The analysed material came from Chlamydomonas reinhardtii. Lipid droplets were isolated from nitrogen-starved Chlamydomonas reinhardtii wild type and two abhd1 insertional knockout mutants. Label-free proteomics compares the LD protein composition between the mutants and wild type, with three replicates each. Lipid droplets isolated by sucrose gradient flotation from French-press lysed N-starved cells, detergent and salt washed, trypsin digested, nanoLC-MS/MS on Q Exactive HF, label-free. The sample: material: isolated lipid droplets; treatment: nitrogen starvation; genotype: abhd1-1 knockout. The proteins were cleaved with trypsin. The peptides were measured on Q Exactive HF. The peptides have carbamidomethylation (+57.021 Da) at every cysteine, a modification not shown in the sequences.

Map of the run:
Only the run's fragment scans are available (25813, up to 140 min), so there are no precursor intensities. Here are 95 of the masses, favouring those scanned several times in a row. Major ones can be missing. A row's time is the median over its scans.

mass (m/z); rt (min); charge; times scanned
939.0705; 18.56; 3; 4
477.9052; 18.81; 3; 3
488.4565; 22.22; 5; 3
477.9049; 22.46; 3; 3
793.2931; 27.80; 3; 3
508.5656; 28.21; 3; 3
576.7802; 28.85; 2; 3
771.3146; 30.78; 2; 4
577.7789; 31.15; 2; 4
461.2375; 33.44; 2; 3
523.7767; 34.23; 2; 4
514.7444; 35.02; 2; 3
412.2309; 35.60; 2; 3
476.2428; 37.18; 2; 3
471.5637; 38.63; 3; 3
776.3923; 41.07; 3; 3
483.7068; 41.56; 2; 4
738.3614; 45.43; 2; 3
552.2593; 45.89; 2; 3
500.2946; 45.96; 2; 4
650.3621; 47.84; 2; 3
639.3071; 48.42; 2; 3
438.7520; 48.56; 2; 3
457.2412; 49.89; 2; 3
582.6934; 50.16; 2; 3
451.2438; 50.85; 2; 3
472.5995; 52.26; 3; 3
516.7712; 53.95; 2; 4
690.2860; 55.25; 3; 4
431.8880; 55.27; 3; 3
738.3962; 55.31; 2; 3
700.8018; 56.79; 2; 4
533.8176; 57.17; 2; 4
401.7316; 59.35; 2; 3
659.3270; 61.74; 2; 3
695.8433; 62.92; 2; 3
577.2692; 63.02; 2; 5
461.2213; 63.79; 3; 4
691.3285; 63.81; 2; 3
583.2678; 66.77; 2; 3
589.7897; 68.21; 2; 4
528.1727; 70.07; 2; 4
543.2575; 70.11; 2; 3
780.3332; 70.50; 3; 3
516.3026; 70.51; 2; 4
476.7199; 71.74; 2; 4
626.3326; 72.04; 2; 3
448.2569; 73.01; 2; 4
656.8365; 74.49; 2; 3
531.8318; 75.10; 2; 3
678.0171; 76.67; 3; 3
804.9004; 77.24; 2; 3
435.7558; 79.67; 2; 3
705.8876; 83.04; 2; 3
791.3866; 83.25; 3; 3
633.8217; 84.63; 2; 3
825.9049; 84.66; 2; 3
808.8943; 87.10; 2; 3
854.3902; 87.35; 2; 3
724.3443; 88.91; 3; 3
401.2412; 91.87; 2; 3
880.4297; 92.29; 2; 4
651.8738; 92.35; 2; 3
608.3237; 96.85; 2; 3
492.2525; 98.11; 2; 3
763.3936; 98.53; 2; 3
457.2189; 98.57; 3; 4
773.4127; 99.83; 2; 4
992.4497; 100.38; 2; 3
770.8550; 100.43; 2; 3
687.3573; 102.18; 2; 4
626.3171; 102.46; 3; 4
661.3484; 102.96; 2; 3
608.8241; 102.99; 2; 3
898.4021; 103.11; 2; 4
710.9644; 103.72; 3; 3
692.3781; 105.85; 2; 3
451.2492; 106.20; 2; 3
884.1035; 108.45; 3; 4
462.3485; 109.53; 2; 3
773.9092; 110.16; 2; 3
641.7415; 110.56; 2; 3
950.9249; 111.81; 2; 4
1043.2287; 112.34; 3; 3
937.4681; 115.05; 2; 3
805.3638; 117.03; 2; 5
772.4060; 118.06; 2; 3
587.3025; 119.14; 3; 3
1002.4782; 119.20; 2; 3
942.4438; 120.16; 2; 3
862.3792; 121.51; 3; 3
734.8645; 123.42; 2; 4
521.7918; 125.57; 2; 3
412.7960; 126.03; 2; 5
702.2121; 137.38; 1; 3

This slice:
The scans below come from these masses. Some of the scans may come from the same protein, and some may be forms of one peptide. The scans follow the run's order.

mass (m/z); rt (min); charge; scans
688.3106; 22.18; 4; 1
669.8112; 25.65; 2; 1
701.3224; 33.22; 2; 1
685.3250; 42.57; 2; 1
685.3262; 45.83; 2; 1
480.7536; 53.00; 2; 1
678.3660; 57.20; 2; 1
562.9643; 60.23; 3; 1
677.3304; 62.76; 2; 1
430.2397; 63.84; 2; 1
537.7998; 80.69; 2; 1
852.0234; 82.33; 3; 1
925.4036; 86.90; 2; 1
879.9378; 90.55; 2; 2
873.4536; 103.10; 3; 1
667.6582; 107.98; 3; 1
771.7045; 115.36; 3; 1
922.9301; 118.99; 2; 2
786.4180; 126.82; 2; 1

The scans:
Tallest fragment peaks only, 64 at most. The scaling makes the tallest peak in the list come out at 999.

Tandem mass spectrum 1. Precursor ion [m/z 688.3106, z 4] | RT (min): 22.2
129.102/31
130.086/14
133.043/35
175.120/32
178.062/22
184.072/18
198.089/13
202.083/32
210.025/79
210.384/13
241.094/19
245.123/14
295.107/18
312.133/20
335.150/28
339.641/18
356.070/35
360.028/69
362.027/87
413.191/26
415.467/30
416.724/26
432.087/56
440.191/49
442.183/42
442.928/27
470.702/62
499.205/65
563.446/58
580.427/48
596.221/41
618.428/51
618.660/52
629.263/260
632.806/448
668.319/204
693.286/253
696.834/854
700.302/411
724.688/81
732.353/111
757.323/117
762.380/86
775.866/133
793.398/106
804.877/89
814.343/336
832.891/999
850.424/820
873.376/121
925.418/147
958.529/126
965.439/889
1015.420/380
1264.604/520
Peaks accounted for: 175.12 [y1], 793.40 [y9], 850.42 [y10], 965.44 [y11], 1264.60 [y15], 632.81 [y15++], 668.32 [y16++], 696.83 [y17++], 732.35 [y18++], 775.87 [y19++], 832.89 [y21++], 629.26 [b7], 700.30 [b8], 757.32 [b9], 814.34 [b10], 1015.42 [b13], 312.13 [b3-NH3], 442.18 [b11-H2O++], 470.70 [b12-H2O++], 499.21 [b13-H2O++], 184.07 [GGS-H2O internal], 202.08 [GGS internal]
First choice: RGDGEGGAGGSGGAGGSAGAGGGKDGGGGGAFTAR
P(correct): 0.90
From: EF-hand domain-containing protein (CHLRE_08g375200v5, A0A2K3DHN4)

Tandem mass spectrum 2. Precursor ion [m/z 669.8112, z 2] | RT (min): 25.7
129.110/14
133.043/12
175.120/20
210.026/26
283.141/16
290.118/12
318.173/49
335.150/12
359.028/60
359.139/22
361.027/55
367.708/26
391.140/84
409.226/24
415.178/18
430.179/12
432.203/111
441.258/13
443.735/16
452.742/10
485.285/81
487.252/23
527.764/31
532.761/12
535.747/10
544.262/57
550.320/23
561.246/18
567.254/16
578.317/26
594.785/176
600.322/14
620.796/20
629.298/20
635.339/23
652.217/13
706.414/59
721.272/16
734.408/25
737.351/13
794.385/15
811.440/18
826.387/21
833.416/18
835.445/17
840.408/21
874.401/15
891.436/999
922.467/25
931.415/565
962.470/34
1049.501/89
Peaks accounted for: 175.12 [y1], 567.25 [y5], 737.35 [y7], 794.39 [y8], 891.44 [y9], 962.47 [y10], 1049.50 [y11], 290.12 [b3], 874.40 [y9-NH3], 359.14 [b4-H2O], 430.18 [b5-H2O]
First choice: AAM(ox)SAPGAVAGM(diox)TR
P(correct): 0.85
From: YdbS-like PH domain-containing protein (CHLRE_01g025350v5, A0A2K3E6F2)

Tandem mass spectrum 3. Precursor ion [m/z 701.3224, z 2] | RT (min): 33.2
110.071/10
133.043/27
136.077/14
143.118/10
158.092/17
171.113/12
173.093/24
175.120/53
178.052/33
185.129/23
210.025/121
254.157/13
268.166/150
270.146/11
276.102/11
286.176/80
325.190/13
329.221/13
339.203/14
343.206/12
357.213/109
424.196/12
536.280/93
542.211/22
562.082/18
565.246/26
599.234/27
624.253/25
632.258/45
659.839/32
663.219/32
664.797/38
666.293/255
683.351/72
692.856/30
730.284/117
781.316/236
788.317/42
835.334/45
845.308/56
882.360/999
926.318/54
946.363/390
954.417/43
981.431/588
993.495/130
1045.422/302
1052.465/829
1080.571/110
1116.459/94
Peaks accounted for: 175.12 [y1], 542.21 [y4], 730.28 [y6], 845.31 [y7], 946.36 [y8], 1045.42 [y9], 1116.46 [y10], 173.09 [b2], 286.18 [b3], 357.21 [b4], 158.09 [y1-NH3], 781.32 [y7-CH4SO], 882.36 [y8-CH4SO], 981.43 [y9-CH4SO], 1052.47 [y10-CH4SO], 268.17 [b3-H2O], 339.20 [b4-H2O], 329.22 [a4]
First choice: ATIAVTDTSM(diox)GM(ox)R
P(correct): 0.90
From: Chitin-binding type-2 domain-containing protein (CHLRE_08g363100v5, A0A2K3DGN6)

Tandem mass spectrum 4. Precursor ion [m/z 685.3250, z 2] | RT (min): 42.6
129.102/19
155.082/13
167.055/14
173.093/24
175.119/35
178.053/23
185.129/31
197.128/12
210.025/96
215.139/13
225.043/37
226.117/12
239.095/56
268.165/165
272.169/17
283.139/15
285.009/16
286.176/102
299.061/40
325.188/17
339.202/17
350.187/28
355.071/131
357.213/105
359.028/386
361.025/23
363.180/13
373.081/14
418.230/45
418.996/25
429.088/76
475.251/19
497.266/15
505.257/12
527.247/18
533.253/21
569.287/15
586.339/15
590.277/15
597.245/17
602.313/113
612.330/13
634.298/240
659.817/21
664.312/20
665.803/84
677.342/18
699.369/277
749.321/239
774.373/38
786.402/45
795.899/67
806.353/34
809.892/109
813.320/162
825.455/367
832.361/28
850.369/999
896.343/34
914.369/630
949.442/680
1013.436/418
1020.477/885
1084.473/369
Against scan 3, the neutral mass is about 31.99 Da lighter. Shared peaks include scan 3's b2, b3, b4 and y1. Moved by the same mass: that scan's y7 to 813.32, y8 to 914.37, y9 to 1013.44, y10 to 1084.47.
Peaks accounted for: 175.12 [y1], 363.18 [y3], 597.25 [y5], 813.32 [y7], 914.37 [y8], 1013.44 [y9], 1084.47 [y10], 173.09 [b2], 286.18 [b3], 357.21 [b4], 533.25 [y5-CH4SO], 634.30 [y6-CH4SO], 749.32 [y7-CH4SO], 850.37 [y8-CH4SO], 949.44 [y9-CH4SO], 1020.48 [y10-CH4SO], 590.28 [y11-H2O++], 155.08 [b2-H2O], 268.17 [b3-H2O], 339.20 [b4-H2O]
First choice: ATIAVTDTSM(ox)GMR
P(correct): 0.95
From: Chitin-binding type-2 domain-containing protein (CHLRE_08g363100v5, A0A2K3DGN6)

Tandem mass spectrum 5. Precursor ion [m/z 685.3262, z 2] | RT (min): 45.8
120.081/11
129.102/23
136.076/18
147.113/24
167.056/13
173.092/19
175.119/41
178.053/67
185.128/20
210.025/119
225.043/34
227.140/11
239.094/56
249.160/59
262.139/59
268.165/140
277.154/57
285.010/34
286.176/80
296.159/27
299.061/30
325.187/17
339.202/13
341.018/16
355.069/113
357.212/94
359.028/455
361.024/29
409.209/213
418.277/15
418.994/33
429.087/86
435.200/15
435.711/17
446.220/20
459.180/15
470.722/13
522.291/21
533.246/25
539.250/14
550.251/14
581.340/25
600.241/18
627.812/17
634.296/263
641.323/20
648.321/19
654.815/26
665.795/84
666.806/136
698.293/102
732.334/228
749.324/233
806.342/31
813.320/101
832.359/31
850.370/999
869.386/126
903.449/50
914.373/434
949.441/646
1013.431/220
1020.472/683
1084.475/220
The same precursor as scan 4, but 3 min later. Recurring here: scan 4's b2, b3, b4, y1, y7, y8, y9 and y10.
Peaks accounted for: 175.12 [y1], 698.29 [y6], 813.32 [y7], 914.37 [y8], 1013.43 [y9], 1084.48 [y10], 173.09 [b2], 286.18 [b3], 357.21 [b4], 446.22 [y4-CH4SO], 533.25 [y5-CH4SO], 634.30 [y6-CH4SO], 749.32 [y7-CH4SO], 850.37 [y8-CH4SO], 949.44 [y9-CH4SO], 1020.47 [y10-CH4SO], 268.17 [b3-H2O], 339.20 [b4-H2O]
First choice: ATIAVTDTSM(ox)GMR
P(correct): 0.60
Runners-up: ATIAVTDTSMGM(ox)R 0.35
From: Chitin-binding type-2 domain-containing protein (CHLRE_08g363100v5, A0A2K3DGN6)

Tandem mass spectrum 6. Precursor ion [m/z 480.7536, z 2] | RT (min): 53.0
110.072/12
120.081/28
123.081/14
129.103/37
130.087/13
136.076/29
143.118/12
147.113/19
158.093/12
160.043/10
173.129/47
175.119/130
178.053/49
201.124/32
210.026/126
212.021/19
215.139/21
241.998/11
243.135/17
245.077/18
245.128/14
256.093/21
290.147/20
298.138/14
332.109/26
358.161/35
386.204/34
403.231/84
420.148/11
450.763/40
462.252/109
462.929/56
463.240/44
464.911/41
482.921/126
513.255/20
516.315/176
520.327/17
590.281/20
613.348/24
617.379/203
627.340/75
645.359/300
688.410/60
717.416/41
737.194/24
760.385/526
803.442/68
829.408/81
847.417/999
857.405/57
Peaks accounted for: 175.12 [y1], 290.15 [y2], 403.23 [y3], 516.32 [y4], 645.36 [y5], 760.39 [y6], 847.42 [y7], 201.12 [b2], 158.09 [y1-NH3], 386.20 [y3-NH3], 829.41 [y7-H2O], 298.14 [b3-H2O], 173.13 [a2], 215.14 [EL-CO internal], 243.14 [EL internal], 245.08 [DE internal], 332.11 [SDE internal], 358.16 [DEL internal]
First choice: LSDELLDR
P(correct): 0.99
From: EF-hand domain-containing protein (CHLRE_08g375200v5, A0A2K3DHN4)

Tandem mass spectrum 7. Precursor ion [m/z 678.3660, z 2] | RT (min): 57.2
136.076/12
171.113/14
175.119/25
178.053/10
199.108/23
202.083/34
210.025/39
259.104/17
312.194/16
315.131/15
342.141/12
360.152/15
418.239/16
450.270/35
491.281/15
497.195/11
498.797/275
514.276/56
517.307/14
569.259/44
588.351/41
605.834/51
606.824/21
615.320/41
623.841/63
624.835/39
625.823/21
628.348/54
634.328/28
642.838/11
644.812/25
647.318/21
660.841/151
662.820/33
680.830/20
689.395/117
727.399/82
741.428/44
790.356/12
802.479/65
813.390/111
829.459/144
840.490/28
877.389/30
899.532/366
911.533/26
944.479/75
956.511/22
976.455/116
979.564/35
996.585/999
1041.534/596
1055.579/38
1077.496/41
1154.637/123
Peaks accounted for: 175.12 [y1], 418.24 [y4], 517.31 [y5], 588.35 [y6], 689.40 [y7], 802.48 [y8], 899.53 [y9], 450.27 [y9++], 996.59 [y10], 498.80 [y10++], 202.08 [b2], 259.10 [b3], 360.15 [b4], 979.56 [y10-NH3], 342.14 [b4-H2O], 171.11 [AV internal]
First choice: NSGTPPLTAVGSVR
P(correct): 0.99
From: EF-hand domain-containing protein (CHLRE_08g375200v5, A0A2K3DHN4)
Probable co-eluting peptide: TPLPDTLTPNQR, charge 2, m/z 676.86; its peaks: 199.11 [b2], 312.19 [b3], 514.28 [y4], 615.32 [y5], 829.46 [y7], 944.48 [y8], 1041.53 [y9]

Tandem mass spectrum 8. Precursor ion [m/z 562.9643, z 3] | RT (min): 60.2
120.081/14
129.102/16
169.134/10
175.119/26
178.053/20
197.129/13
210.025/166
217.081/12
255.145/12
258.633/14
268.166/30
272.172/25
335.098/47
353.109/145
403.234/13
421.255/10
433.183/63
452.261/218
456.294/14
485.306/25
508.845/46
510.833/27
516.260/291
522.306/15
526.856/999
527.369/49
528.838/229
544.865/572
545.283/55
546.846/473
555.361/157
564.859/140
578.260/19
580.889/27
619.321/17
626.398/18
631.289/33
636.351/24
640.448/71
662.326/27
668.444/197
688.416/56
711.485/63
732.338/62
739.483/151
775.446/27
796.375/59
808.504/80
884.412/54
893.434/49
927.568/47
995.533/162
Peaks accounted for: 175.12 [y1], 272.17 [y2], 516.26 [y4], 258.63 [y4++], 631.29 [y5], 732.34 [y6], 456.29 [b4], 555.36 [b5], 668.44 [b6], 739.48 [b7], 255.15 [y2-NH3], 452.26 [y4-CH4SO], 884.41 [y8-CH4SO], 808.50 [b8-H2O], 527.37 [a5], 640.45 [a6], 711.49 [a7]
First choice: IRVSVLASETDPM(ox)PR
P(correct): 0.99
From: YdbS-like PH domain-containing protein (CHLRE_01g025350v5, A0A2K3E6F2)

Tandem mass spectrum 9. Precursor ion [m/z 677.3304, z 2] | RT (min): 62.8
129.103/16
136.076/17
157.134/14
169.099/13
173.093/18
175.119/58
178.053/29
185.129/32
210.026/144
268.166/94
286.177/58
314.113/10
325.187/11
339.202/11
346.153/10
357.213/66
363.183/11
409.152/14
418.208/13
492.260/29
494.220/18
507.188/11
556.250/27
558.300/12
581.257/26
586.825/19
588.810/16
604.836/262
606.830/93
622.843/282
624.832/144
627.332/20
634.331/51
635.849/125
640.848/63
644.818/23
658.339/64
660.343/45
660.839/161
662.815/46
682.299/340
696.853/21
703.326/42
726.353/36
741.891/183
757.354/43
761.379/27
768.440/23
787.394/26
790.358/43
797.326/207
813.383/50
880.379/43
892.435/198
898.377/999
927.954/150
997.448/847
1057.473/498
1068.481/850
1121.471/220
Relative to scan 4, the neutral mass is about 15.99 Da lighter. Shared peaks include that scan's b2, b3, b4, y1 and y3. Moved by the same mass: scan 4's y5 to 581.26, y7 to 797.33, y8 to 898.38, y9 to 997.45, y10 to 1068.48.
Peaks accounted for: 175.12 [y1], 363.18 [y3], 494.22 [y4], 581.26 [y5], 682.30 [y6], 797.33 [y7], 898.38 [y8], 997.45 [y9], 1068.48 [y10], 173.09 [b2], 286.18 [b3], 357.21 [b4], 346.15 [y3-NH3], 880.38 [y8-H2O], 268.17 [b3-H2O], 339.20 [b4-H2O], 157.13 [IA-CO internal], 185.13 [IA internal]
First choice: ATIAVTDTSMGMR
P(correct): 0.99
From: Chitin-binding type-2 domain-containing protein (CHLRE_08g363100v5, A0A2K3DGN6)

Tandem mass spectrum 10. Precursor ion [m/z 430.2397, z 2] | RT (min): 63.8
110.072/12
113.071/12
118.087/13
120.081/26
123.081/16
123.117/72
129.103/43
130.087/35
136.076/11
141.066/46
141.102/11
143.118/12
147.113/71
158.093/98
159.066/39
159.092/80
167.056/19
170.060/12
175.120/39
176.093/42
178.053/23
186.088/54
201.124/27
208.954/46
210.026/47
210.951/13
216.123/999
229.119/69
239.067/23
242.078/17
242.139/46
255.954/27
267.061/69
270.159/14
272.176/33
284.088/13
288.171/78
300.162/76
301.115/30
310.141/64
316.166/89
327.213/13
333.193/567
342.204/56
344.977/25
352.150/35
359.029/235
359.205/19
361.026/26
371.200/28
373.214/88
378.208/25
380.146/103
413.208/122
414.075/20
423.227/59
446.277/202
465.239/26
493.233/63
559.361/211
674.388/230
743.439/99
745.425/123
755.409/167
Peaks accounted for: 147.11 [y1], 333.19 [y2], 446.28 [y3], 559.36 [y4], 674.39 [y5], 745.43 [y6], 373.21 [y6++], 186.09 [b2], 301.12 [b3], 129.10 [y1-H2O], 130.09 [y1-NH3], 316.17 [y2-NH3], 284.09 [b3-NH3], 158.09 [a2], 342.20 [DLI internal], 159.09 [imm. W]
First choice: NADLIWK
P(correct): 0.90
From: Chitin-binding type-2 domain-containing protein (CHLRE_08g363100v5, A0A2K3DGN6)

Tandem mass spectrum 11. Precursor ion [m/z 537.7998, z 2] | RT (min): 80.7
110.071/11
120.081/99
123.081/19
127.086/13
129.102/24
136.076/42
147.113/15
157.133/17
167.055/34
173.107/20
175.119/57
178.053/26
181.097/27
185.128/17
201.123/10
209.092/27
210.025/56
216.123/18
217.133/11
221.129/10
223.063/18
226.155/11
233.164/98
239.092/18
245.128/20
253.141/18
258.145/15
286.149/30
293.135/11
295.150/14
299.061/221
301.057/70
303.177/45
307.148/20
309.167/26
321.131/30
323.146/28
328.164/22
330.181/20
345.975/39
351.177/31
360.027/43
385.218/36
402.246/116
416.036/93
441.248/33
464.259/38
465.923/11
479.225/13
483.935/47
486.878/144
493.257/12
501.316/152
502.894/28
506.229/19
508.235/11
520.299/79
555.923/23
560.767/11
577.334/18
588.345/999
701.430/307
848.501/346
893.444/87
Peaks accounted for: 175.12 [y1], 303.18 [y3], 402.25 [y4], 501.32 [y5], 588.35 [y6], 701.43 [y7], 848.50 [y8], 286.15 [y3-NH3], 385.22 [y4-NH3], 209.09 [b2-H2O], 201.12 [IS internal], 217.13 [PF-CO internal], 245.13 [PF internal], 120.08 [imm. F]
First choice: EPFISVVGAR
P(correct): 0.99
From: Chitin-binding type-2 domain-containing protein (CHLRE_08g363100v5, A0A2K3DGN6)

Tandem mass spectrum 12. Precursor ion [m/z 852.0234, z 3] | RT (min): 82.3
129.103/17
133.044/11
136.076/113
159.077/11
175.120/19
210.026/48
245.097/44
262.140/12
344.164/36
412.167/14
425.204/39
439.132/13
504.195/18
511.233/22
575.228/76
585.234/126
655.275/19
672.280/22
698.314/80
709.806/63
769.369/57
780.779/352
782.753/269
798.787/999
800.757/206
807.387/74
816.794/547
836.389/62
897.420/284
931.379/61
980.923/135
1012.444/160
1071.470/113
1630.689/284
Peaks accounted for: 262.14 [y2], 425.20 [y3], 585.23 [y4], 698.31 [y5], 769.37 [y6], 897.42 [y8], 1012.44 [y9], 709.81 [y12++], 1630.69 [y14], 931.38 [y16++], 980.92 [y17++], 129.10 [y1-H2O], 159.08 [a2], 344.16 [PM(ox)V internal], 439.13 [CYD internal], 504.20 [PM(ox)VC internal], 575.23 [PM(ox)VCA internal], 133.04 [imm. C(cam)], 136.08 [imm. Y]
First choice: DAYPM(ox)VCAPDKDYDGAALCYDK
P(correct): 0.99
From: Chitin-binding type-2 domain-containing protein (CHLRE_08g363100v5, A0A2K3DGN6)

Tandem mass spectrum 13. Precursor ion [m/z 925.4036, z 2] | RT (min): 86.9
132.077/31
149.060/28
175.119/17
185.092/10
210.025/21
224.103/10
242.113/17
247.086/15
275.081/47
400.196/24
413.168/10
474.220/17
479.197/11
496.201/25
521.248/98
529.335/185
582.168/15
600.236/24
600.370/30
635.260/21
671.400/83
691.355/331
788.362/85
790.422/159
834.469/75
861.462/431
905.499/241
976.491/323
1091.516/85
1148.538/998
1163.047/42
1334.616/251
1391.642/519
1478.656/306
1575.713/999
Peaks accounted for: 175.12 [y1], 521.25 [y4], 691.36 [y6], 790.42 [y7], 861.46 [y8], 976.49 [y9], 1091.52 [y10], 1148.54 [y11], 1334.62 [y12], 1391.64 [y13], 1478.66 [y14], 1575.71 [y15], 788.36 [y15++], 275.08 [b2], 247.09 [a2], 185.09 [PS internal], 224.10 [PSG-H2O internal], 242.11 [PSG internal]
First choice: NCPSGWGDDAVGLSCVR
P(correct): 0.99
From: Chitin-binding type-2 domain-containing protein (CHLRE_08g363100v5, A0A2K3DGN6)

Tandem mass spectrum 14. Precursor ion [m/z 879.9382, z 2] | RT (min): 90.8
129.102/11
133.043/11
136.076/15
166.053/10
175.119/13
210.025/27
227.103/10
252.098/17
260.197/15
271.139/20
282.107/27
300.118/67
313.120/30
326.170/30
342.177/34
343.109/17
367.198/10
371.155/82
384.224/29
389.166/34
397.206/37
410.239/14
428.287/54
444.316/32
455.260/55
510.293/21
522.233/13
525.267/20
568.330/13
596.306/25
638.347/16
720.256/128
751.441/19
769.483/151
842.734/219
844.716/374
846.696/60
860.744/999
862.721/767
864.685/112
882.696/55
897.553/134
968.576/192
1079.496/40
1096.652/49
Peaks accounted for: 260.20 [y2], 444.32 [y4], 769.48 [y7], 897.55 [y9], 968.58 [y10], 1096.65 [y12], 389.17 [b4], 720.26 [b7], 129.10 [y1-H2O], 300.12 [b3-H2O], 371.16 [b4-H2O], 271.14 [AAGA internal], 326.17 [PEV internal], 397.21 [APEV internal], 510.29 [PEVAI internal], 133.04 [imm. C(cam)]
First choice: (ac)-SSTACNGAAGAPEVAILK
P(correct): 0.90
From: AB hydrolase-1 domain-containing protein (CHLRE_12g540550v5, A0A2K3D6X9)

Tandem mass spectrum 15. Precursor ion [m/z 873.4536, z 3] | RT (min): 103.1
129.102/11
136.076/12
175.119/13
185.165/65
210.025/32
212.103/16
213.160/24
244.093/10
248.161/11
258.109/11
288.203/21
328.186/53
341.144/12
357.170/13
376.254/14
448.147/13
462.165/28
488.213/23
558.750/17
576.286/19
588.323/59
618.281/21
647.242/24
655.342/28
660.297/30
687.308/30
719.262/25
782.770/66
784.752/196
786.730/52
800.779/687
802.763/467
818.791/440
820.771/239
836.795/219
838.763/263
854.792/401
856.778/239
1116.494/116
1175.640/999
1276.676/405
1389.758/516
Peaks accounted for: 248.16 [y2], 376.25 [y3], 1175.64 [y10], 588.32 [y10++], 1276.68 [y11], 1389.76 [y12], 213.16 [b2], 328.19 [b3], 655.34 [b7], 1116.49 [b11], 129.10 [y1-H2O], 185.17 [a2], 258.11 [DAA internal], 341.14 [PNE internal], 448.15 [NAM(ox)D internal], 462.17 [AM(ox)DQ internal], 488.21 [PNEF internal], 687.31 [PNEFAQ internal]
First choice: LVDAANAM(ox)DQAIITPNEFAQIKTK
P(correct): 0.90
From: YdbS-like PH domain-containing protein (CHLRE_01g025350v5, A0A2K3E6F2)

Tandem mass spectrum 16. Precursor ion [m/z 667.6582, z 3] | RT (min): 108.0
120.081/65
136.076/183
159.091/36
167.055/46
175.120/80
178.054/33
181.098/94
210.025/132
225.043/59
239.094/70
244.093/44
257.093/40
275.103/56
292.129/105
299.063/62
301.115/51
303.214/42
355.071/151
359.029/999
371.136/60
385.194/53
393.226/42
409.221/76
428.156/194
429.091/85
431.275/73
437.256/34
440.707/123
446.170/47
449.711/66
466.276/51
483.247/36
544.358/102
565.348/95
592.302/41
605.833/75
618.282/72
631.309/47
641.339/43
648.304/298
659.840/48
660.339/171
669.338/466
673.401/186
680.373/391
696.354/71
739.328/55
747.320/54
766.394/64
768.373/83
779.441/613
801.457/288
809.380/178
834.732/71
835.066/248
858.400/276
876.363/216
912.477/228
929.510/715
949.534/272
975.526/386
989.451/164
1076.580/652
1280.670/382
Peaks accounted for: 175.12 [y1], 303.21 [y2], 431.28 [y3], 544.36 [y4], 673.40 [y5], 801.46 [y6], 929.51 [y7], 1076.58 [y8], 1280.67 [y10], 292.13 [b2], 912.48 [y7-NH3], 696.35 [y11-NH3++], 275.10 [b2-NH3], 301.12 [DQG internal], 120.08 [imm. F], 136.08 [imm. Y], 159.09 [imm. W]
First choice: YQWDQGFFQQEIQKR
P(correct): 0.99
From: Photosystem II CP47 reaction center protein (psbB, P37255)

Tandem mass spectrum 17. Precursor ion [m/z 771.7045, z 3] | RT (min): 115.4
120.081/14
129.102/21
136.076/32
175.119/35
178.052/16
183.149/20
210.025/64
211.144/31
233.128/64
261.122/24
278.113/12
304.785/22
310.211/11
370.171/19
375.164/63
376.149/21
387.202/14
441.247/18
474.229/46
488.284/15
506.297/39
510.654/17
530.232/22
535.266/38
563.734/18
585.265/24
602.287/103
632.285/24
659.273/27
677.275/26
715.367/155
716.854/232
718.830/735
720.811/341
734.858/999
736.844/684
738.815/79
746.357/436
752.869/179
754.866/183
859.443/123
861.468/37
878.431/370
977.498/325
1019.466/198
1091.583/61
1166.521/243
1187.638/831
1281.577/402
Peaks accounted for: 175.12 [y1], 387.20 [y3], 474.23 [y4], 602.29 [y5], 715.37 [y6], 878.43 [y7], 977.50 [y8], 1187.64 [y10], 677.28 [b6], 370.17 [y3-NH3], 585.27 [y5-NH3], 530.23 [b5-H2O], 659.27 [b6-H2O], 310.21 [PLV internal], 136.08 [imm. Y]
First choice: EVTM(ox)AEYNATPLVYLQSPDR
P(correct): 0.90
From: Uncharacterized protein (CHLRE_12g499800v5, A0A2K3D3A4)

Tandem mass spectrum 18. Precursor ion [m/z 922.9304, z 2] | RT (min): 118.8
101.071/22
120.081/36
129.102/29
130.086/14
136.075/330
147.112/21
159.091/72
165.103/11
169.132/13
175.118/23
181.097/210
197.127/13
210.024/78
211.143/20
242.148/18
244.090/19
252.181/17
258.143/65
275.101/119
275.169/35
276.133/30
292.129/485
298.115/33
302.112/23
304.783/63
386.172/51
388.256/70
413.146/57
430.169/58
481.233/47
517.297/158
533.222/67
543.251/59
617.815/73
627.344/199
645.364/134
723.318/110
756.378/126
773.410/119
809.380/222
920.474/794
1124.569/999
Relative to scan 16, the neutral mass is about 156.11 Da lighter. The peaks in common include that scan's b2. Shifted by that mass: that scan's y2 to 147.11 (y1 here), y3 to 275.17 (y2 here), y4 to 388.26 (y3 here), y5 to 517.30 (y4 here), y6 to 645.36 (y5 here).
Peaks accounted for: 147.11 [y1], 275.17 [y2], 388.26 [y3], 517.30 [y4], 645.36 [y5], 773.41 [y6], 920.47 [y7], 1124.57 [y9], 292.13 [b2], 129.10 [y1-H2O], 130.09 [y1-NH3], 258.14 [y2-NH3], 627.34 [y5-H2O], 756.38 [y6-NH3], 617.82 [y10-H2O++], 275.10 [b2-NH3], 242.15 [IQ internal], 244.09 [DQ internal], 276.13 [FQ internal], 302.11 [WD internal], 430.17 [QWD internal], 101.07 [imm. Q], 120.08 [imm. F], 136.08 [imm. Y], 159.09 [imm. W]
First choice: YQWDQGFFQQEIQK
P(correct): 0.99
From: Photosystem II CP47 reaction center protein (psbB, P37255)

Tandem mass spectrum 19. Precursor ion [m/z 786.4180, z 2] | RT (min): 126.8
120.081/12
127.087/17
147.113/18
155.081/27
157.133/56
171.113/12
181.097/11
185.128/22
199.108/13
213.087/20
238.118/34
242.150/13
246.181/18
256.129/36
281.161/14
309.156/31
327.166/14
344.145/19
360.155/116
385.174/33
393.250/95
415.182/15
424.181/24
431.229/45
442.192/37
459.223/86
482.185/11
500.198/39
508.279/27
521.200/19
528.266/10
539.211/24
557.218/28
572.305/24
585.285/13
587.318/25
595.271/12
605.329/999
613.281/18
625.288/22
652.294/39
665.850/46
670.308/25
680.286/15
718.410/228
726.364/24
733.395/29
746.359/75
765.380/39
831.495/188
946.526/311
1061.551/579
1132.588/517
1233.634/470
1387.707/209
Peaks accounted for: 147.11 [y1], 246.18 [y2], 393.25 [y3], 508.28 [y4], 605.33 [y5], 718.41 [y6], 831.50 [y7], 946.53 [y8], 1061.55 [y9], 1132.59 [y10], 1233.63 [y11], 665.85 [y12++], 1387.71 [y13], 185.13 [b2], 242.15 [b3], 587.32 [y5-H2O], 157.13 [a2], 127.09 [GP-CO internal], 155.08 [GP internal], 171.11 [IG internal], 181.10 [PT-H2O internal], 199.11 [PT internal], 213.09 [PD internal], 238.12 [GPT-H2O internal], 256.13 [GPT internal], 327.17 [GPTA internal], 344.15 [DDL internal], 360.16 [PDF internal], 385.17 [PTAD internal], 415.18 [ADDL internal], 459.22 [PDFV internal], 500.20 [PTADD internal], 613.28 [PTADDL internal], 120.08 [imm. F]
First choice: AIGPTADDLLPDFVK
P(correct): 0.99
From: Chitin-binding type-2 domain-containing protein (CHLRE_08g363100v5, A0A2K3DGN6)

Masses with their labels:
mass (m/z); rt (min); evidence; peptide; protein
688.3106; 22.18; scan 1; RGDGEGGAGGSGGAGGSAGAGGGKDGGGGGAFTAR; EF-hand domain-containing protein (A0A2K3DHN4)
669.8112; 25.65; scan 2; AAM(ox)SAPGAVAGM(diox)TR; YdbS-like PH domain-containing protein (A0A2K3E6F2)
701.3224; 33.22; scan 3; ATIAVTDTSM(diox)GM(ox)R; Chitin-binding type-2 domain-containing protein (A0A2K3DGN6)
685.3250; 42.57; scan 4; ATIAVTDTSM(ox)GMR; Chitin-binding type-2 domain-containing protein (A0A2K3DGN6)
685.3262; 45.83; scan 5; ATIAVTDTSM(ox)GMR (site uncertain); Chitin-binding type-2 domain-containing protein (A0A2K3DGN6)
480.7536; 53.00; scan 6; LSDELLDR; EF-hand domain-containing protein (A0A2K3DHN4)
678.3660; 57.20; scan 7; NSGTPPLTAVGSVR; EF-hand domain-containing protein (A0A2K3DHN4)
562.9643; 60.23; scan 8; IRVSVLASETDPM(ox)PR; YdbS-like PH domain-containing protein (A0A2K3E6F2)
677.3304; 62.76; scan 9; ATIAVTDTSMGMR; Chitin-binding type-2 domain-containing protein (A0A2K3DGN6)
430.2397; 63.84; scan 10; NADLIWK; Chitin-binding type-2 domain-containing protein (A0A2K3DGN6)
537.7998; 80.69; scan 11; EPFISVVGAR; Chitin-binding type-2 domain-containing protein (A0A2K3DGN6)
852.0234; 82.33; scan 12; DAYPM(ox)VCAPDKDYDGAALCYDK; Chitin-binding type-2 domain-containing protein (A0A2K3DGN6)
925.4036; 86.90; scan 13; NCPSGWGDDAVGLSCVR; Chitin-binding type-2 domain-containing protein (A0A2K3DGN6)
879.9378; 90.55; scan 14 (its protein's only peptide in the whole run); (ac)-SSTACNGAAGAPEVAILK; AB hydrolase-1 domain-containing protein (A0A2K3D6X9) (rests on one peptide)
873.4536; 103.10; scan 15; LVDAANAM(ox)DQAIITPNEFAQIKTK; YdbS-like PH domain-containing protein (A0A2K3E6F2)
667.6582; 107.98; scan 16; YQWDQGFFQQEIQKR; psbB
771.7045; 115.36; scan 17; EVTM(ox)AEYNATPLVYLQSPDR; Uncharacterized protein (A0A2K3D3A4)
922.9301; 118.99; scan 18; YQWDQGFFQQEIQK; psbB
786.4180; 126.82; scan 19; AIGPTADDLLPDFVK; Chitin-binding type-2 domain-containing protein (A0A2K3DGN6)

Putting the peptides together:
- Scans 1, 6 and 7: 3 peptides of EF-hand domain-containing protein (CHLRE_08g375200v5, A0A2K3DHN4). These scans cover residues 285-292 and 447-495 of its 828 residues.
- Scans 2, 8 and 15: 3 peptides of YdbS-like PH domain-containing protein (CHLRE_01g025350v5, A0A2K3E6F2). These scans cover residues 94-107 and 144-182 of its 189 residues.
- Scans 3, 4, 5, 9, 10, 11, 12, 13 and 19: 6 peptides of Chitin-binding type-2 domain-containing protein (CHLRE_08g363100v5, A0A2K3DGN6). These scans cover residues 149-161, 429-443, 532-541, 1162-1178, 1263-1269 and 1308-1329 of its 1838 residues.
- Scans 16 and 18: 2 peptides of Photosystem II CP47 reaction center protein (psbB, P37255). These scans cover residues 273-287 of its 508 residues.